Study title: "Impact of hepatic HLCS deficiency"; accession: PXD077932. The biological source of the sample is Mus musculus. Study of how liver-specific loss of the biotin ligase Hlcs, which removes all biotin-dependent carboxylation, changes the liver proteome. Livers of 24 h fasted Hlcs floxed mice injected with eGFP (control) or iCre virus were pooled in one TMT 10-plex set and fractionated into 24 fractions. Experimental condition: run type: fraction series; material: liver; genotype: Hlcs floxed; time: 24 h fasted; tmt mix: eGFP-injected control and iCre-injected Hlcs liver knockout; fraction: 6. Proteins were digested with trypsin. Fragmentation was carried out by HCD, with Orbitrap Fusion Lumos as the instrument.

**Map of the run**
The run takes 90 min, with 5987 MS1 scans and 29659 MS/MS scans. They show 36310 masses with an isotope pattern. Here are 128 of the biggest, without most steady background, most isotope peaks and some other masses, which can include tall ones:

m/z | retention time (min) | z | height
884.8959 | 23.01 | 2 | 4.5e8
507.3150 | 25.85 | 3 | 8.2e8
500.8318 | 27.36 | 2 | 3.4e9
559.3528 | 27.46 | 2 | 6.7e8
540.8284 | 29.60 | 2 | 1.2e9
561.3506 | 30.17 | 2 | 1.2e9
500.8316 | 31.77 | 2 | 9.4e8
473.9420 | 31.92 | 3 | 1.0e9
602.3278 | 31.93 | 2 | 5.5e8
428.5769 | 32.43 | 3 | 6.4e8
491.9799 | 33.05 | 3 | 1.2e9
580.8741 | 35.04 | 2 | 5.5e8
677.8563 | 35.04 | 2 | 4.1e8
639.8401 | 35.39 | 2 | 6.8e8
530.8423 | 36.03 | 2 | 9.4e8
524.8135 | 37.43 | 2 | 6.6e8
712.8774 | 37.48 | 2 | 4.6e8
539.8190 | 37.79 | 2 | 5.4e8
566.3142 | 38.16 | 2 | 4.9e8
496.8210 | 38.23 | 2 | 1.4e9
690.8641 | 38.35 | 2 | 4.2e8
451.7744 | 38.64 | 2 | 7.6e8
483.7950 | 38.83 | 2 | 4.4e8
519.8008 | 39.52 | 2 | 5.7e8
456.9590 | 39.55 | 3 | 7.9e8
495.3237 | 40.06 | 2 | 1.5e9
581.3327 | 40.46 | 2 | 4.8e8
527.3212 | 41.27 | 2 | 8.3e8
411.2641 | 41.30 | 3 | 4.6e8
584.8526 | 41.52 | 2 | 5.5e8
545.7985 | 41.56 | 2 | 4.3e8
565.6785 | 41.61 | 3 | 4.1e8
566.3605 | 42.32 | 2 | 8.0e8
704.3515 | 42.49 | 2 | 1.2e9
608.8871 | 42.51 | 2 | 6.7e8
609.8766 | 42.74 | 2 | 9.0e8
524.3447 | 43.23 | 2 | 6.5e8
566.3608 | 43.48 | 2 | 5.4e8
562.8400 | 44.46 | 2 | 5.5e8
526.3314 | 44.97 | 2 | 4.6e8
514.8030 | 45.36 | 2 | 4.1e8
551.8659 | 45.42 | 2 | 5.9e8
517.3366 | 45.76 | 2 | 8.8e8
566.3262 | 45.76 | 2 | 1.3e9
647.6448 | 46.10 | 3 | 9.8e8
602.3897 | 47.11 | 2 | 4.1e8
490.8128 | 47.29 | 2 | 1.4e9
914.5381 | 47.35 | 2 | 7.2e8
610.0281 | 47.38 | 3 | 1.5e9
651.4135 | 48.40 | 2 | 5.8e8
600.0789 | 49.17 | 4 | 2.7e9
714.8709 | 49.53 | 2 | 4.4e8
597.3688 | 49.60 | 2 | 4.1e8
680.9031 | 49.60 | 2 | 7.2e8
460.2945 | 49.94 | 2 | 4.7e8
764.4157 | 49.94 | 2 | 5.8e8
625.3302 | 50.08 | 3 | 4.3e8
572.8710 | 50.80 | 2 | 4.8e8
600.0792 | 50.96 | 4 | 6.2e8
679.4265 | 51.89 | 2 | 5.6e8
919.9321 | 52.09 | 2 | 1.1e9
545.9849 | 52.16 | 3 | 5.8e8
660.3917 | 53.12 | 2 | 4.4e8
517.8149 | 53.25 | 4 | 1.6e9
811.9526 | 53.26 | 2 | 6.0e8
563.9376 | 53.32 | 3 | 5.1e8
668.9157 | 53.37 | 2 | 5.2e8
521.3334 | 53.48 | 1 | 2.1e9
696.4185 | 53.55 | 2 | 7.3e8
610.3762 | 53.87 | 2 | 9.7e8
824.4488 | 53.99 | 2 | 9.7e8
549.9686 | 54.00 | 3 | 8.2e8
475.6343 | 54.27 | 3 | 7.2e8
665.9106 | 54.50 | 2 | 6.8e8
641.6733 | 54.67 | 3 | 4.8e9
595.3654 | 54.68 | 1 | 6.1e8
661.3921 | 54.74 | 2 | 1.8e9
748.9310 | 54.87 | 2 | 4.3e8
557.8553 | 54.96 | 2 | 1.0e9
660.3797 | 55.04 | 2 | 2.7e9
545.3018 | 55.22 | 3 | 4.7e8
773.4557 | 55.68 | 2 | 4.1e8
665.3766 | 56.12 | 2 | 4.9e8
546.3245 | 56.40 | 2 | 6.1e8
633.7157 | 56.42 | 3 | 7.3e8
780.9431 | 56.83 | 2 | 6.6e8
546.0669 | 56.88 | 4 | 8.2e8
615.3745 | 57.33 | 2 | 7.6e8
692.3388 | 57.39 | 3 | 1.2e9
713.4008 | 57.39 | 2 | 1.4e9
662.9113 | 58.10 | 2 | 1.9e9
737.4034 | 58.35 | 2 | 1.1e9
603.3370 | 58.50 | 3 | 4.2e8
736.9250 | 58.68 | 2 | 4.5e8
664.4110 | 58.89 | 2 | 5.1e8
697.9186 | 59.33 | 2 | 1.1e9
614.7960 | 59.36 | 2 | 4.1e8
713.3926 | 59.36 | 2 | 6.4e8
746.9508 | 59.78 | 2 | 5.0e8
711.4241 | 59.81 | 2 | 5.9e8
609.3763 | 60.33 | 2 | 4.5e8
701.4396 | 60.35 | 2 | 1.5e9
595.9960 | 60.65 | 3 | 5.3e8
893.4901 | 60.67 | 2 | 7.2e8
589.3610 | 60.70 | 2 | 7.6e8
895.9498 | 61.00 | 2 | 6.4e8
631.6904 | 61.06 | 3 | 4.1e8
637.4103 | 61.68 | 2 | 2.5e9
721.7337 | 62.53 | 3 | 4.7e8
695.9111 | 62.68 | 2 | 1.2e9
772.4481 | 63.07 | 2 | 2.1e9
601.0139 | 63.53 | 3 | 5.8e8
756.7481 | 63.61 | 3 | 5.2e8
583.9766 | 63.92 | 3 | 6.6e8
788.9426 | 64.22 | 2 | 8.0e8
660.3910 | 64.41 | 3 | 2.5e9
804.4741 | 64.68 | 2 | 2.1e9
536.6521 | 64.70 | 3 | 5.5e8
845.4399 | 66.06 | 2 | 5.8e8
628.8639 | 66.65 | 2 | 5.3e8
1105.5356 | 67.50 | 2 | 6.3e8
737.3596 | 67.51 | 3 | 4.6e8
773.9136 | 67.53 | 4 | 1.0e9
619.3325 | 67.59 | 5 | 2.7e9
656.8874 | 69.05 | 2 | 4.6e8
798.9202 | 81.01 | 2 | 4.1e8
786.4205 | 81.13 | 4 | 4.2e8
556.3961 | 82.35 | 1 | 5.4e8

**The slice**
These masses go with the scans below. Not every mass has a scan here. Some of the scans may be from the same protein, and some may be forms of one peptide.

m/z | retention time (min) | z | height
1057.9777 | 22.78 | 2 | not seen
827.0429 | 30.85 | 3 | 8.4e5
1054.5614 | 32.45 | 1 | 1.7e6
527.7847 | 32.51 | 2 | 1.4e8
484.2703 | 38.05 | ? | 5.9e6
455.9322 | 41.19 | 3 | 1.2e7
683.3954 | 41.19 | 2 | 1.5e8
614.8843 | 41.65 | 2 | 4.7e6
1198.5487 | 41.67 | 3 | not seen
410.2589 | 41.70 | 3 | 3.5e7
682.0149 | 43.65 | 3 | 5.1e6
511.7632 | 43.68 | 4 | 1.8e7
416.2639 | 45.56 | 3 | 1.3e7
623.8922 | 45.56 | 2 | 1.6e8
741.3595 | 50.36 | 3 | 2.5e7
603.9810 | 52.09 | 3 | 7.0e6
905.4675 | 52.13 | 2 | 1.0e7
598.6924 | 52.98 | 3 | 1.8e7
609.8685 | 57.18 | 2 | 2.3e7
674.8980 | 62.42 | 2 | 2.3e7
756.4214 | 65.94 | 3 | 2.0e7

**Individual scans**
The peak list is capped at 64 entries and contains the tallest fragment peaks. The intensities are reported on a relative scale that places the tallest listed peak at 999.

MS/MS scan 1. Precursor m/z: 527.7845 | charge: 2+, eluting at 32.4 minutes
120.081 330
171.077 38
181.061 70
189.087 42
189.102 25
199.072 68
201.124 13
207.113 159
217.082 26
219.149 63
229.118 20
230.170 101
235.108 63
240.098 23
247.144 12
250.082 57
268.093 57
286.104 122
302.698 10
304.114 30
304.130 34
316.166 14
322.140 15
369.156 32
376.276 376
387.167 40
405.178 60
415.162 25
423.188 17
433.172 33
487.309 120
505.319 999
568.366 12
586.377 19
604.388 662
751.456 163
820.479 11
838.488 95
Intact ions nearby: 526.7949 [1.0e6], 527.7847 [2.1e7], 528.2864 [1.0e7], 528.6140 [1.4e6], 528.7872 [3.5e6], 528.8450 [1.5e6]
Matches:
- ESSFVEK[TMT6plex] (99%)
From: NADPH--cytochrome P450 reductase (Por, P37040)
Identified fragments:
505.319: y2
604.388: y3
376.276: y1
120.081: imm. F
751.456: y4
207.113: internal SF-CO
286.104: b3-H2O
487.309: y2-H2O
230.170: whole tag
838.488: y5
199.072: b2-H2O
219.149: internal FV-CO
235.108: internal SF
189.087: a2
304.130: internal SSF-H2O
433.172: b4-H2O
304.114: b3
217.082: b2
229.118: internal VE
586.377: y3-H2O
322.140: internal SSF
201.124: internal VE-CO
247.144: internal FV
820.479: y5-H2O

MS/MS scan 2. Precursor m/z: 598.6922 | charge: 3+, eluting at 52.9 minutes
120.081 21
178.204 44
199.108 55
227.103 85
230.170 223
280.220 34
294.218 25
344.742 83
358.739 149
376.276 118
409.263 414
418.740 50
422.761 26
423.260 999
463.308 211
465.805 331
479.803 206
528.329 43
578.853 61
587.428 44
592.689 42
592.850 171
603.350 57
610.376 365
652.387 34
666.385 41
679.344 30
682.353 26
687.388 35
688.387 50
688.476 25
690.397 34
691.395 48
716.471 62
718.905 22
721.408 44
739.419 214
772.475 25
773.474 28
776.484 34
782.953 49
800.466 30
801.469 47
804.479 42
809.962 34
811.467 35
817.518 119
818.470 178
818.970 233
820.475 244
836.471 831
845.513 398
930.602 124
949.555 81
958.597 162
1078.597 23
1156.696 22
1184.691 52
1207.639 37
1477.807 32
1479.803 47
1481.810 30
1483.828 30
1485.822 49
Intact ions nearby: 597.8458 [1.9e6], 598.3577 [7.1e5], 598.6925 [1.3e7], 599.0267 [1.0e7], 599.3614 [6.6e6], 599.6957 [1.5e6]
Matches:
- [TMT6plex]-K[TMT6plex]EEIPEFSK[TMT6plex] (99%)
From: NADPH--cytochrome P450 reductase (Por, P37040)
Identified fragments:
423.260: b3++
836.471: y5
845.513: b3
610.376: y3
230.170: whole tag
739.419: y4
463.308: y2
479.803: b4++
592.850: b6++
958.597: b4
358.739: b2++
930.602: a4
817.518: a3
376.276: y1
227.103: internal PE
949.555: y6
716.471: b2
199.108: internal PE-CO
1184.691: b6
418.740: y5++
721.408: y4-H2O
587.428: b1
528.329: b5++
592.689: precursor-H2O+++
666.385: b7++
1207.639: y8
294.218: b1++
688.476: a2
1078.597: y7
1156.696: a6
120.081: imm. F

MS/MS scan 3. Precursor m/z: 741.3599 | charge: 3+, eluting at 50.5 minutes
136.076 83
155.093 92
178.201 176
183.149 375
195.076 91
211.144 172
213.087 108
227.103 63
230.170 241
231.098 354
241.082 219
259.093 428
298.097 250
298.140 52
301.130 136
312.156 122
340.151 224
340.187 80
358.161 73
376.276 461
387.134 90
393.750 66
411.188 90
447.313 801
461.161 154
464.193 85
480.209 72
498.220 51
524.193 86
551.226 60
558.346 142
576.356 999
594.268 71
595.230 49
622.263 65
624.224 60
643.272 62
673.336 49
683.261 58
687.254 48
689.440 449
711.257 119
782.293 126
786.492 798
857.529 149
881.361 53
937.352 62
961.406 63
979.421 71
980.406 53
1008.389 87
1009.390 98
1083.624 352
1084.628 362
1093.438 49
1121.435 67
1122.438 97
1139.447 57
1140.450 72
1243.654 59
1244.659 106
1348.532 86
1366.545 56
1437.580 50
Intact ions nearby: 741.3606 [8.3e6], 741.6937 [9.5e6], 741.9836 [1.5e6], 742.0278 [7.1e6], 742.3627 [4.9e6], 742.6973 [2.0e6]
Matches:
- EEVASYYHC[Carbamidomethyl]PEAPLEAK[TMT6plex] (99%)
From: Tyrosine aminotransferase (Tat, Q8QZR1)
Identified fragments:
576.356: y3
447.313: y2
786.492: y5
376.276: y1
689.440: y4
259.093: b2
183.149: internal PL-CO
1084.628: y8 13C
231.098: a2
1083.624: y8
298.097: internal HC[Carbamidomethyl]
230.170: whole tag
340.151: b3-H2O
241.082: b2-H2O
211.144: internal PL
461.161: internal YHC[Carbamidomethyl]
857.529: y6
558.346: y3-H2O
301.130: internal YH
387.134: internal C[Carbamidomethyl]PE
411.188: b4-H2O
524.193: internal HC[Carbamidomethyl]PE
464.193: internal YYH
136.076: imm. Y
340.187: internal PLE
358.161: b3
1140.450: b9 13C
979.421: b8
1121.435: b9-H2O
393.750: y5++
961.406: b8-H2O
227.103: internal PE
624.224: internal YYHC[Carbamidomethyl]
551.226: internal SYYH
1243.654: y9
1139.447: b9
298.140: internal PEA
498.220: b5-H2O

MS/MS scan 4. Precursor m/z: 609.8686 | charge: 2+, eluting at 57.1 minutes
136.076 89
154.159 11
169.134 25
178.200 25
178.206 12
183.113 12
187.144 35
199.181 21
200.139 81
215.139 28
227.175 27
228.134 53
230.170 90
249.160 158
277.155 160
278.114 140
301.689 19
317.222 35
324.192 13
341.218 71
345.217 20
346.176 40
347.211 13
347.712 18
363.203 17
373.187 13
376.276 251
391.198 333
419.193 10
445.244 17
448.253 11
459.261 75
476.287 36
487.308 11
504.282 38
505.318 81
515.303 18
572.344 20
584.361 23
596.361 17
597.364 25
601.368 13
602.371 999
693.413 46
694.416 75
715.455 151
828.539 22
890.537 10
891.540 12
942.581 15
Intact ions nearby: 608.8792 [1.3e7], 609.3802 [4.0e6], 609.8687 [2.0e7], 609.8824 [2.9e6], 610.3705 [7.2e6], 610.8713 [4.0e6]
Matches:
- LYNLLPEK[TMT6plex] (99%)
From: Tyrosine aminotransferase (Tat, Q8QZR1)
Identified fragments:
602.371: y3
391.198: b3
376.276: y1
277.155: b2
249.160: a2
715.455: y4
278.114: internal YN
230.170: whole tag
136.076: imm. Y
505.318: y2
200.139: internal NL-CO
341.218: internal NLL
228.134: internal NL
504.282: b4
476.287: a4
227.175: internal LL
584.361: y3-H2O
828.539: y5
199.181: internal LL-CO
363.203: a3
942.581: y6
373.187: b3-H2O
487.308: y2-H2O

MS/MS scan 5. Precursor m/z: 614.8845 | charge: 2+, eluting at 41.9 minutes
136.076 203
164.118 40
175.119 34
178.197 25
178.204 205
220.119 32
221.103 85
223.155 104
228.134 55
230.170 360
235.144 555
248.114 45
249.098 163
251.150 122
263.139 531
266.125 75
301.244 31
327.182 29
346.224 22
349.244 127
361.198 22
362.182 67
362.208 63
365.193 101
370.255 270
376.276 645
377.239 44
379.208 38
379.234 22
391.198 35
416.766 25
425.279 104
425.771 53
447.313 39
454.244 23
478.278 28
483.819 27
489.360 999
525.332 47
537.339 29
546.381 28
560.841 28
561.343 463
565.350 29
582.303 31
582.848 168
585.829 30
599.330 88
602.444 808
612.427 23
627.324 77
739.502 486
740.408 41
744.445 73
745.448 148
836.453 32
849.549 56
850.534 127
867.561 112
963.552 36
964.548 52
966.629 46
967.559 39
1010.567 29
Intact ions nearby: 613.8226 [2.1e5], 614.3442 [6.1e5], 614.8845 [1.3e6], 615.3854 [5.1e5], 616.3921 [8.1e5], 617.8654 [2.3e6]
Matches:
- VYVQHLLK[TMT6plex] (99%)
From: NADPH--cytochrome P450 reductase (Por, P37040)
Identified fragments:
489.360: y2
602.444: y3
376.276: y1
235.144: a2
263.139: b2
739.502: y4
230.170: whole tag
370.255: y4++
136.076: imm. Y
850.534: y5-NH3
251.150: internal HL
867.561: y5
223.155: internal HL-CO
365.193: internal VQH
599.330: a5
627.324: b5
266.125: internal QH
362.208: b3
228.134: internal VQ
425.771: y5-NH3++
966.629: y6
740.408: b6
379.208: internal QHL
391.198: internal YVQ
565.350: y7++
478.278: internal VQHL
483.819: y6++

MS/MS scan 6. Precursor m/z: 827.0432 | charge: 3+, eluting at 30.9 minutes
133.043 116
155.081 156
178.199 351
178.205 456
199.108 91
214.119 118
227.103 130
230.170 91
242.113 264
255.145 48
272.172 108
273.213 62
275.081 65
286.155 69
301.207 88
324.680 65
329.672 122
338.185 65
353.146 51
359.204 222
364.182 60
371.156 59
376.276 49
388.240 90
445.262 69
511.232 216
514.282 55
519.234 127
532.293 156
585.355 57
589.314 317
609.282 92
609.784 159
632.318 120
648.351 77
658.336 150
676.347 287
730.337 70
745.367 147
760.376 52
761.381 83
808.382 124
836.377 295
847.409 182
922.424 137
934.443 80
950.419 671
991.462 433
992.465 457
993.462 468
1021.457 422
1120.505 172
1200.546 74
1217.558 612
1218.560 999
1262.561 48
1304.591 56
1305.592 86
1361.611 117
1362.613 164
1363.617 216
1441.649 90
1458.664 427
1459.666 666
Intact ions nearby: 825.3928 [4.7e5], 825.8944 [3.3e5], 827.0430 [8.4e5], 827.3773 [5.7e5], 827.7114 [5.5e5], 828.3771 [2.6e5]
Matches:
- [TMT6plex]-ASGSGSC[Carbamidomethyl]NAPGSPEGSSQLC[Carbamidomethyl]SPR (99%)
From: Bridging integrator 2 (Bin2, D3Z6Q9)
Identified fragments:
950.419: b8
1459.666: y14 13C
1217.558: y11
993.462: a9
992.465: y9 13C
991.462: y9
1458.664: y14
1021.457: b9
589.314: b5
836.377: b7
676.347: b6
242.113: internal PGS
359.204: y3
1363.617: y13 13C2
847.409: y7
1120.505: y10
1362.613: y13 13C
155.081: internal PG
532.293: b4
658.336: b6-H2O
922.424: a8
227.103: internal PE
519.234: y4
808.382: a7
632.318: y5
1361.611: y13
133.043: imm. C(cam)
272.172: y2
609.282: y11++
230.170: whole tag
199.108: internal PE-CO
388.240: b2
1441.649: y14-NH3
301.207: b1
1305.592: y12 13C
934.443: y8
648.351: a6
445.262: b3
275.081: internal C[Carbamidomethyl]N
273.213: a1
371.156: internal GSPE
1304.591: y12
514.282: b4-H2O
760.376: y6
1262.561: b12
255.145: y2-NH3

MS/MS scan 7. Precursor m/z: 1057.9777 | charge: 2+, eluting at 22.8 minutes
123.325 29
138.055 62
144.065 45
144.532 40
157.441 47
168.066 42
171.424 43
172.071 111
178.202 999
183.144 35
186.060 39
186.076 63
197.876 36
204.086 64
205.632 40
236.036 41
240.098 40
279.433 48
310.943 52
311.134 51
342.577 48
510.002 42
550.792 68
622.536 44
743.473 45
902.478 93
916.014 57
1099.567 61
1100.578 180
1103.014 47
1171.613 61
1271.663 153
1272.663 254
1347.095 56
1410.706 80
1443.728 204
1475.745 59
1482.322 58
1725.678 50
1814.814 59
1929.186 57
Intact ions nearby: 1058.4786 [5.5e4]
Matches: no reliable match

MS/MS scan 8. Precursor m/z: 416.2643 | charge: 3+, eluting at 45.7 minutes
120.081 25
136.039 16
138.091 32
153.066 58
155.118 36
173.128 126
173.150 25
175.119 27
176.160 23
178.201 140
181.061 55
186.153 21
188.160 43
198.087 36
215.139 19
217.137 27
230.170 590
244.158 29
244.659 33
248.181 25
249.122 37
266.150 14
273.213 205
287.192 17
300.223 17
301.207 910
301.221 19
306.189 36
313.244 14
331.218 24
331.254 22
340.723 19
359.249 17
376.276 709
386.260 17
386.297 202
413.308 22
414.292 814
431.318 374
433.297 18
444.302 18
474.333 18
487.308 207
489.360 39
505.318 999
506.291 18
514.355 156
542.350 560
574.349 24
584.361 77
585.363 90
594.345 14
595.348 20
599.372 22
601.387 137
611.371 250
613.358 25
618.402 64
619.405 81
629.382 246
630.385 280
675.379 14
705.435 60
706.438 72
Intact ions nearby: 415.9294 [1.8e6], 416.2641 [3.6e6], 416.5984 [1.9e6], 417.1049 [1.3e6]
Matches:
- [TMT6plex]-ALQSIEK[TMT6plex] (99%)
From: Transmembrane protein 205 (Tmem205, Q91XE8)
Identified fragments:
505.318: y2
301.207: b1
414.292: b2
376.276: y1
230.170: whole tag
542.350: b3
611.371: b4-H2O
629.382: b4
487.308: y2-H2O
273.213: a1
386.297: a2
514.355: a3
601.387: a4
618.402: y3
705.435: y4
244.158: y2-H2O++
359.249: y1-NH3

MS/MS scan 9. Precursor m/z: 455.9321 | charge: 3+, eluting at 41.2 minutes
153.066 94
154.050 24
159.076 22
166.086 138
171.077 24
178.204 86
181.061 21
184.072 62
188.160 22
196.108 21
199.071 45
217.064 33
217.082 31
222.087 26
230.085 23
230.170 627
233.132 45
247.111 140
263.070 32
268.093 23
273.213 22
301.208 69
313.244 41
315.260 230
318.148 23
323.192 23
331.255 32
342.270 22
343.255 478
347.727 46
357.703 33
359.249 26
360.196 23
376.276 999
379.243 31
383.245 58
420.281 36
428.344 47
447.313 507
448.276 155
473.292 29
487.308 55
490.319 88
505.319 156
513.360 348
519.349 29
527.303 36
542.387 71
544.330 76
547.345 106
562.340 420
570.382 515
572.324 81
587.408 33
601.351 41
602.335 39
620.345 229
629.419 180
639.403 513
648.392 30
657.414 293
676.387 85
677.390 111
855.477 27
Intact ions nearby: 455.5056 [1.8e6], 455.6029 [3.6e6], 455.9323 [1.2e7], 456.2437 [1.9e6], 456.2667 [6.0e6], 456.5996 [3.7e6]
Matches:
- [TMT6plex]-IIGGSM[Oxidation]DAK[TMT6plex] (99%)
From: Haptoglobin (Hp, Q61646)
Identified fragments:
376.276: y1
230.170: whole tag
570.382: b4
639.403: b5-H2O
447.313: y2
343.255: b1
562.340: y3
513.360: b3
657.414: b5
315.260: a1
629.419: a5
544.330: y3-H2O
542.387: a4
428.344: a2
263.070: internal M[Oxidation]D
855.477: b7-CH4SO
359.249: y1-NH3

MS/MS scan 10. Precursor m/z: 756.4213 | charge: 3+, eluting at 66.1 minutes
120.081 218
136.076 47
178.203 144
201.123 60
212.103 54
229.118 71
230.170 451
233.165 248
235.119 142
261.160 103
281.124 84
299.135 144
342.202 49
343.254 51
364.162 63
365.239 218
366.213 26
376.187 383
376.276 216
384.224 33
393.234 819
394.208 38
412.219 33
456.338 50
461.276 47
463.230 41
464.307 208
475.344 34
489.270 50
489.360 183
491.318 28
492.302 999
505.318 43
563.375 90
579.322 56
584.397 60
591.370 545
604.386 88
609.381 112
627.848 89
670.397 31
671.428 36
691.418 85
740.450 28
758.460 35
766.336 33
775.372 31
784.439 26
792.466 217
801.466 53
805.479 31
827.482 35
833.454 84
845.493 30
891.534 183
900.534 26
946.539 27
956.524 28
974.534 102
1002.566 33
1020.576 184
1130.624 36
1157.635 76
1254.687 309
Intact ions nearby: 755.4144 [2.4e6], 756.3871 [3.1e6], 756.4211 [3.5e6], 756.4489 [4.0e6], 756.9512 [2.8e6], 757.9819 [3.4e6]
Matches:
- FIDLIPNSLPHEVTSDIK[TMT6plex] (99%)
From: Cytochrome P450 2C37 (Cyp2c37, P56654)
Identified fragments:
230.170: whole tag
376.187: b3
1254.687: y9
233.165: a2
120.081: imm. F
792.466: y5
376.276: y1
1020.576: y7
891.534: y6
489.360: y2
299.135: internal PNS
261.160: b2
627.848: y9++
604.386: y3
691.418: y4
281.124: internal PNS-H2O
833.454: y13++
1157.635: y8
364.162: internal PHE
579.322: y8++
489.270: b4
342.202: internal IDL
461.276: a4
463.230: internal PHEV
1002.566: y7-H2O
412.219: internal IPNS
946.539: y15++

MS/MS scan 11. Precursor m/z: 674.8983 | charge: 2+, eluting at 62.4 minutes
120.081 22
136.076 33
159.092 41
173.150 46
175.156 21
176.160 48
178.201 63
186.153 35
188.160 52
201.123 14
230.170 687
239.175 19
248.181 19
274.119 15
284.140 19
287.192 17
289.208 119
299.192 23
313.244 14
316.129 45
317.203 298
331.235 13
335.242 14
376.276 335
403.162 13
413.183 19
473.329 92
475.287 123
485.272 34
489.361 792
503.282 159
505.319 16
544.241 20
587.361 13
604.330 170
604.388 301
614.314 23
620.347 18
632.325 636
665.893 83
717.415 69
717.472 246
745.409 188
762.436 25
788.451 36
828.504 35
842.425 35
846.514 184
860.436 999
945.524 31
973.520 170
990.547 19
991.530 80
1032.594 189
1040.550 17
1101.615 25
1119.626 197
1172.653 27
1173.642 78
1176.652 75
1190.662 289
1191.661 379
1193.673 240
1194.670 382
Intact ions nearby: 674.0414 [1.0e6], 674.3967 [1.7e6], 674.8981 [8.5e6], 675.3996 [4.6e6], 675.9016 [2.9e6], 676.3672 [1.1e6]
Matches:
- [TMT6plex]-SWEIDLK[TMT6plex] (99%)
From: Tyrosine aminotransferase (Tat, Q8QZR1)
Identified fragments:
860.436: b5
489.361: y2
230.170: whole tag
632.325: b3
376.276: y1
604.388: y3
317.203: b1
717.472: y4
1032.594: y6
745.409: b4
846.514: y5
973.520: b6
604.330: a3
503.282: b2
475.287: a2
289.208: a1
665.893: precursor-H2O++
717.415: a4
316.129: internal WE
159.092: imm. W
842.425: b5-H2O
828.504: y5-H2O
485.272: b2-H2O
945.524: a6
614.314: b3-H2O
544.241: internal WEID
587.361: y3-NH3

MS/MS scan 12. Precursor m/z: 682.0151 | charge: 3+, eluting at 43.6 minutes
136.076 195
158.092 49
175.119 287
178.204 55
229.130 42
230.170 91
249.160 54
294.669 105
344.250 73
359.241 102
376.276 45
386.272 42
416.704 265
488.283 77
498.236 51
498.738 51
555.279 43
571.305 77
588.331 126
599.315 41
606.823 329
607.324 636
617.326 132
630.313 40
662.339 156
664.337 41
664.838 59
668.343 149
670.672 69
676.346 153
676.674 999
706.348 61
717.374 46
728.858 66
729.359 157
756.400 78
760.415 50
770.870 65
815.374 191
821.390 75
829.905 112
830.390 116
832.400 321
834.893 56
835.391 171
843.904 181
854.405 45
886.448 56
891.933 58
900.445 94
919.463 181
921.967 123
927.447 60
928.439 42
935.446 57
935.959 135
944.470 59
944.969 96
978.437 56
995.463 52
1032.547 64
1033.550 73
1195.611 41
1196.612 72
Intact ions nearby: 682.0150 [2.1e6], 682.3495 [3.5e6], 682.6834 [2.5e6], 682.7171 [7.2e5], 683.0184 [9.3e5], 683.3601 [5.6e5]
Matches:
- [TMT6plex]-RSDEDYLYREELAR (99%)
From: NADPH--cytochrome P450 reductase (Por, P37040)
Identified fragments:
606.823: y9++
832.400: b5
175.119: y1
416.704: b5++
136.076: imm. Y
815.374: b5-NH3
919.463: y7-NH3
676.346: precursor-NH3+++
617.326: y5
588.331: b3
294.669: b3++
359.241: y3
230.170: whole tag
756.400: y6-NH3
488.283: y4
571.305: b3-NH3
1033.550: y8-NH3 13C
728.858: y11++
1032.547: y8-NH3
664.838: y10++ 13C
834.893: b11-NH3++
978.437: b6-NH3
995.463: b6
498.236: b6++
498.738: b6++ 13C
158.092: y1-NH3
717.374: b4
229.130: y2-NH3
386.272: b1
599.315: y5-H2O
1195.611: y9-NH3
664.337: y10++

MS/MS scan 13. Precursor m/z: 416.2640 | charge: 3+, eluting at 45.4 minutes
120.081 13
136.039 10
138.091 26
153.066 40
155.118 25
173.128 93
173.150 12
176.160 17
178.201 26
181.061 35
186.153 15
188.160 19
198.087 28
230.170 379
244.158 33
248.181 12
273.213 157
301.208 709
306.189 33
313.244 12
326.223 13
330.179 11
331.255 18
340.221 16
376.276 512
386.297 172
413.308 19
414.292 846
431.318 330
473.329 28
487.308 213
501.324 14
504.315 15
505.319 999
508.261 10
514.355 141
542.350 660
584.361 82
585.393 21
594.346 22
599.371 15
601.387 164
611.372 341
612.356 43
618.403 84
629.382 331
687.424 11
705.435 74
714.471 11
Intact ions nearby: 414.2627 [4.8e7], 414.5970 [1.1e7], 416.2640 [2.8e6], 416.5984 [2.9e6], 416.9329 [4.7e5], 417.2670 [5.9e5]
Same precursor as scan 8 and at about the same time. Shared peaks include that scan's b1, b2, b3, b4, y1, y2, y3 and y4.
Matches:
- [TMT6plex]-ALQSIEK[TMT6plex] (99%)
From: Transmembrane protein 205 (Tmem205, Q91XE8)
Identified fragments:
505.319: y2
414.292: b2
301.208: b1
542.350: b3
376.276: y1
230.170: whole tag
611.372: b4-H2O
629.382: b4
487.308: y2-H2O
386.297: a2
601.387: a4
273.213: a1
514.355: a3
618.403: y3
705.435: y4
612.356: b4-NH3
244.158: y2-H2O++
687.424: y4-H2O

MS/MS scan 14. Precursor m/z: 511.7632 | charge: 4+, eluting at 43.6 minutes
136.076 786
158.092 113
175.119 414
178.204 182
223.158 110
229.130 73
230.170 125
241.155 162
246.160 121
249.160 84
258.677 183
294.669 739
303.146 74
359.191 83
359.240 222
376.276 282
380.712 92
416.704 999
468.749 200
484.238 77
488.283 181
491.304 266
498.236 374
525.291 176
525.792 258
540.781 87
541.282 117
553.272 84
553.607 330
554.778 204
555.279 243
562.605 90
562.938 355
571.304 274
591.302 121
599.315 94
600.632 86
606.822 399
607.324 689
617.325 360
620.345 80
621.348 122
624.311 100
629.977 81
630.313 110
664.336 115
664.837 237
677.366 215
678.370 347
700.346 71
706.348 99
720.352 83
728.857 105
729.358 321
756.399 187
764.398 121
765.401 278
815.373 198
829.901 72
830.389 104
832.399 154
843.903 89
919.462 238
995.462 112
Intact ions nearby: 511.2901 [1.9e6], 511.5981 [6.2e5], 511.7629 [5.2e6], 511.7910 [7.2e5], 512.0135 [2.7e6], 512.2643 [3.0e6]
The same neutral mass as scan 12, at another charge and at about the same time. Recurring here: scan 12's b6++, y1, y3, y4, y5, y9++, y10++ and y11++.
Matches:
- [TMT6plex]-RSDEDYLYREELAR (99%)
From: NADPH--cytochrome P450 reductase (Por, P37040)
Identified fragments:
416.704: b5++
136.076: imm. Y
294.669: b3++
175.119: y1
606.822: y9++
498.236: b6++
617.325: y5
571.304: b3-NH3
555.279: b7++ 13C
919.462: y7-NH3
359.240: y3
554.778: b7++
468.749: y7++
815.373: b5-NH3
756.399: y6-NH3
488.283: y4
525.291: y8++
832.399: b5
230.170: whole tag
664.336: y10++
158.092: y1-NH3
995.462: b6
728.857: y11++
599.315: y5-H2O
562.605: b11+++
359.191: b4++
229.130: y2-NH3
700.346: b4-NH3

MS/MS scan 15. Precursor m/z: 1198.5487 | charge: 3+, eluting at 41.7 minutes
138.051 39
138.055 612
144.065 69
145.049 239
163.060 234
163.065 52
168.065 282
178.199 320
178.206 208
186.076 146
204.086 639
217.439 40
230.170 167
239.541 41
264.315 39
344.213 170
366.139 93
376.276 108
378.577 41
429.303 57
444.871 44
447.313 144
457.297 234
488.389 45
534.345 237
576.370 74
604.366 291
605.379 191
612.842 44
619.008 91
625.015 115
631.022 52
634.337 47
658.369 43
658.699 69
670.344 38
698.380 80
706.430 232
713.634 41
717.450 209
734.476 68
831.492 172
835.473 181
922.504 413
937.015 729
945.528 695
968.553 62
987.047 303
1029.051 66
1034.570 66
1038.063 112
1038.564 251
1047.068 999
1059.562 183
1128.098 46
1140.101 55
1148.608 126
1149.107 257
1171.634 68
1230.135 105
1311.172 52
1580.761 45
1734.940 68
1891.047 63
Matches:
- [TMT6plex]-NLFLN[Glycan:HexNAc2Hex8]HSETASAK[TMT6plex] via the M+1 peak (90%)
From: Haptoglobin (Hp, Q61646)
Identified fragments:
1047.068: Y1++
945.528: Y0++
204.086: ox HexNAc
138.055: ox HexNAc fragment
922.504: y7
604.366: b3
168.065: ox HexNAc-2H2O
1149.107: Y2++ 13C
1038.564: b7-NH3
534.345: y3
457.297: b2
706.430: y5
717.450: b4
605.379: y4
1059.562: y8
835.473: y6
831.492: b5
344.213: b1
230.170: whole tag
186.076: ox HexNAc-H2O
447.313: y2
1148.608: Y2++
376.276: y1
366.139: ox HexHexNAc
698.380: Y1+++
576.370: a3
144.065: ox HexNAc fragment
968.553: b6
429.303: a2
634.337: b9-H2O++
670.344: b10-NH3++

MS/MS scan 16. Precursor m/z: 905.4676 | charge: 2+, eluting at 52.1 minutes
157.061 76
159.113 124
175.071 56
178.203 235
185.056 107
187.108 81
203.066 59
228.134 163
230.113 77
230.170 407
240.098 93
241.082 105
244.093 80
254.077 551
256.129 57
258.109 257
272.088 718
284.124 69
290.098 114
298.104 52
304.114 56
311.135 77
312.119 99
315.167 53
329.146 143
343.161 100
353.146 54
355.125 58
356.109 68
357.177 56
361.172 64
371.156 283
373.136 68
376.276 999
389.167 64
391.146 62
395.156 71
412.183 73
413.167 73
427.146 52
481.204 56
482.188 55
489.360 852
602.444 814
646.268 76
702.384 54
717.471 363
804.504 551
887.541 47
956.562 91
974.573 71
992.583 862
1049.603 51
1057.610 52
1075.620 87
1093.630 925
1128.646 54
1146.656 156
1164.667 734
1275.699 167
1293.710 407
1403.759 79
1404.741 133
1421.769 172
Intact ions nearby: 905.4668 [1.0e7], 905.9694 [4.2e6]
Matches:
- DSSVQEATSTSDILK[TMT6plex] (99%)
From: Serine/arginine repetitive matrix protein 1 (Srrm1, Q52KI8)
Identified fragments:
376.276: y1
1093.630: y8
992.583: y7
489.360: y2
602.444: y3
1164.667: y9
272.088: b3-H2O
804.504: y5
1293.710: y10
230.170: whole tag
717.471: y4
371.156: b4-H2O
258.109: internal QE
1421.769: y11
1275.699: y10-H2O
228.134: internal VQ
1146.656: y9-H2O
329.146: internal QEA
1404.741: y11-NH3
159.113: internal SV-CO
290.098: b3
185.056: b2-H2O
240.098: internal QE-H2O
1075.620: y8-H2O
187.108: internal SV
1403.759: y11-H2O
311.135: internal QEA-H2O
230.113: internal QE-CO
646.268: b6
974.573: y7-H2O
361.172: a4
389.167: b4
391.146: internal STSD
203.066: b2
357.177: internal VQE
175.071: a2
304.114: internal TSD
702.384: y11-H2O++
315.167: internal SVQ
887.541: y6-H2O

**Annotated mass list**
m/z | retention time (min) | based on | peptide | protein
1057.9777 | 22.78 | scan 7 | unknown | -
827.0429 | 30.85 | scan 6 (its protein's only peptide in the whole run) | [TMT6plex]-ASGSGSC[Carbamidomethyl]NAPGSPEGSSQLC[Carbamidomethyl]SPR | Bin2 (rests on one peptide)
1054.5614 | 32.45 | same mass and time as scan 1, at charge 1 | ESSFVEK[TMT6plex] | Por
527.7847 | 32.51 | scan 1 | ESSFVEK[TMT6plex] | Por
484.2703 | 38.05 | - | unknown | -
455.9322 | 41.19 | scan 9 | [TMT6plex]-IIGGSM[Oxidation]DAK[TMT6plex] | Hp
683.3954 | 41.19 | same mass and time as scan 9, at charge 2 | [TMT6plex]-IIGGSM[Oxidation]DAK[TMT6plex] | Hp
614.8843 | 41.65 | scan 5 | VYVQHLLK[TMT6plex] | Por
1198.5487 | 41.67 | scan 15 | [TMT6plex]-NLFLN[Glycan:HexNAc2Hex8]HSETASAK[TMT6plex] via the M+1 peak | Hp
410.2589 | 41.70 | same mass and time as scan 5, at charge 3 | VYVQHLLK[TMT6plex] | Por
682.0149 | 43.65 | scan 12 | [TMT6plex]-RSDEDYLYREELAR | Por
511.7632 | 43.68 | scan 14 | [TMT6plex]-RSDEDYLYREELAR | Por
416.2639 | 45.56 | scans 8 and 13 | [TMT6plex]-ALQSIEK[TMT6plex] | Tmem205
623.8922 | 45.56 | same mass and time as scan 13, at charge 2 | [TMT6plex]-ALQSIEK[TMT6plex] | Tmem205
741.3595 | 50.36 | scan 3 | EEVASYYHC[Carbamidomethyl]PEAPLEAK[TMT6plex] | Tat
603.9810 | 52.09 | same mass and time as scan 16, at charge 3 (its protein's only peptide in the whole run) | DSSVQEATSTSDILK[TMT6plex] | Srrm1 (rests on one peptide)
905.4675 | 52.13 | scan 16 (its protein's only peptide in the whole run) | DSSVQEATSTSDILK[TMT6plex] | Srrm1 (rests on one peptide)
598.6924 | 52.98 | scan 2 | [TMT6plex]-K[TMT6plex]EEIPEFSK[TMT6plex] | Por
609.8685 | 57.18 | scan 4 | LYNLLPEK[TMT6plex] | Tat
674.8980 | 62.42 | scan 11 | [TMT6plex]-SWEIDLK[TMT6plex] | Tat
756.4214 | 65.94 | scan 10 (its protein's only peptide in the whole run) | FIDLIPNSLPHEVTSDIK[TMT6plex] | Cyp2c37 (rests on one peptide)

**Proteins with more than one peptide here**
- Scans 1, 2, 5, 12 and 14: 4 peptides of NADPH--cytochrome P450 reductase (Por, P37040). These scans cover residues 48-56, 66-72, 568-581 and 603-610 of its 678 residues.
- Scans 3, 4 and 11: 3 peptides of Tyrosine aminotransferase (Tat, Q8QZR1). These scans cover residues 120-136 and 185-199 of its 454 residues.
- Scans 9 and 15: 2 peptides of Haptoglobin (Hp, Q61646). These scans cover residues 103-111 and 144-156 of its 347 residues.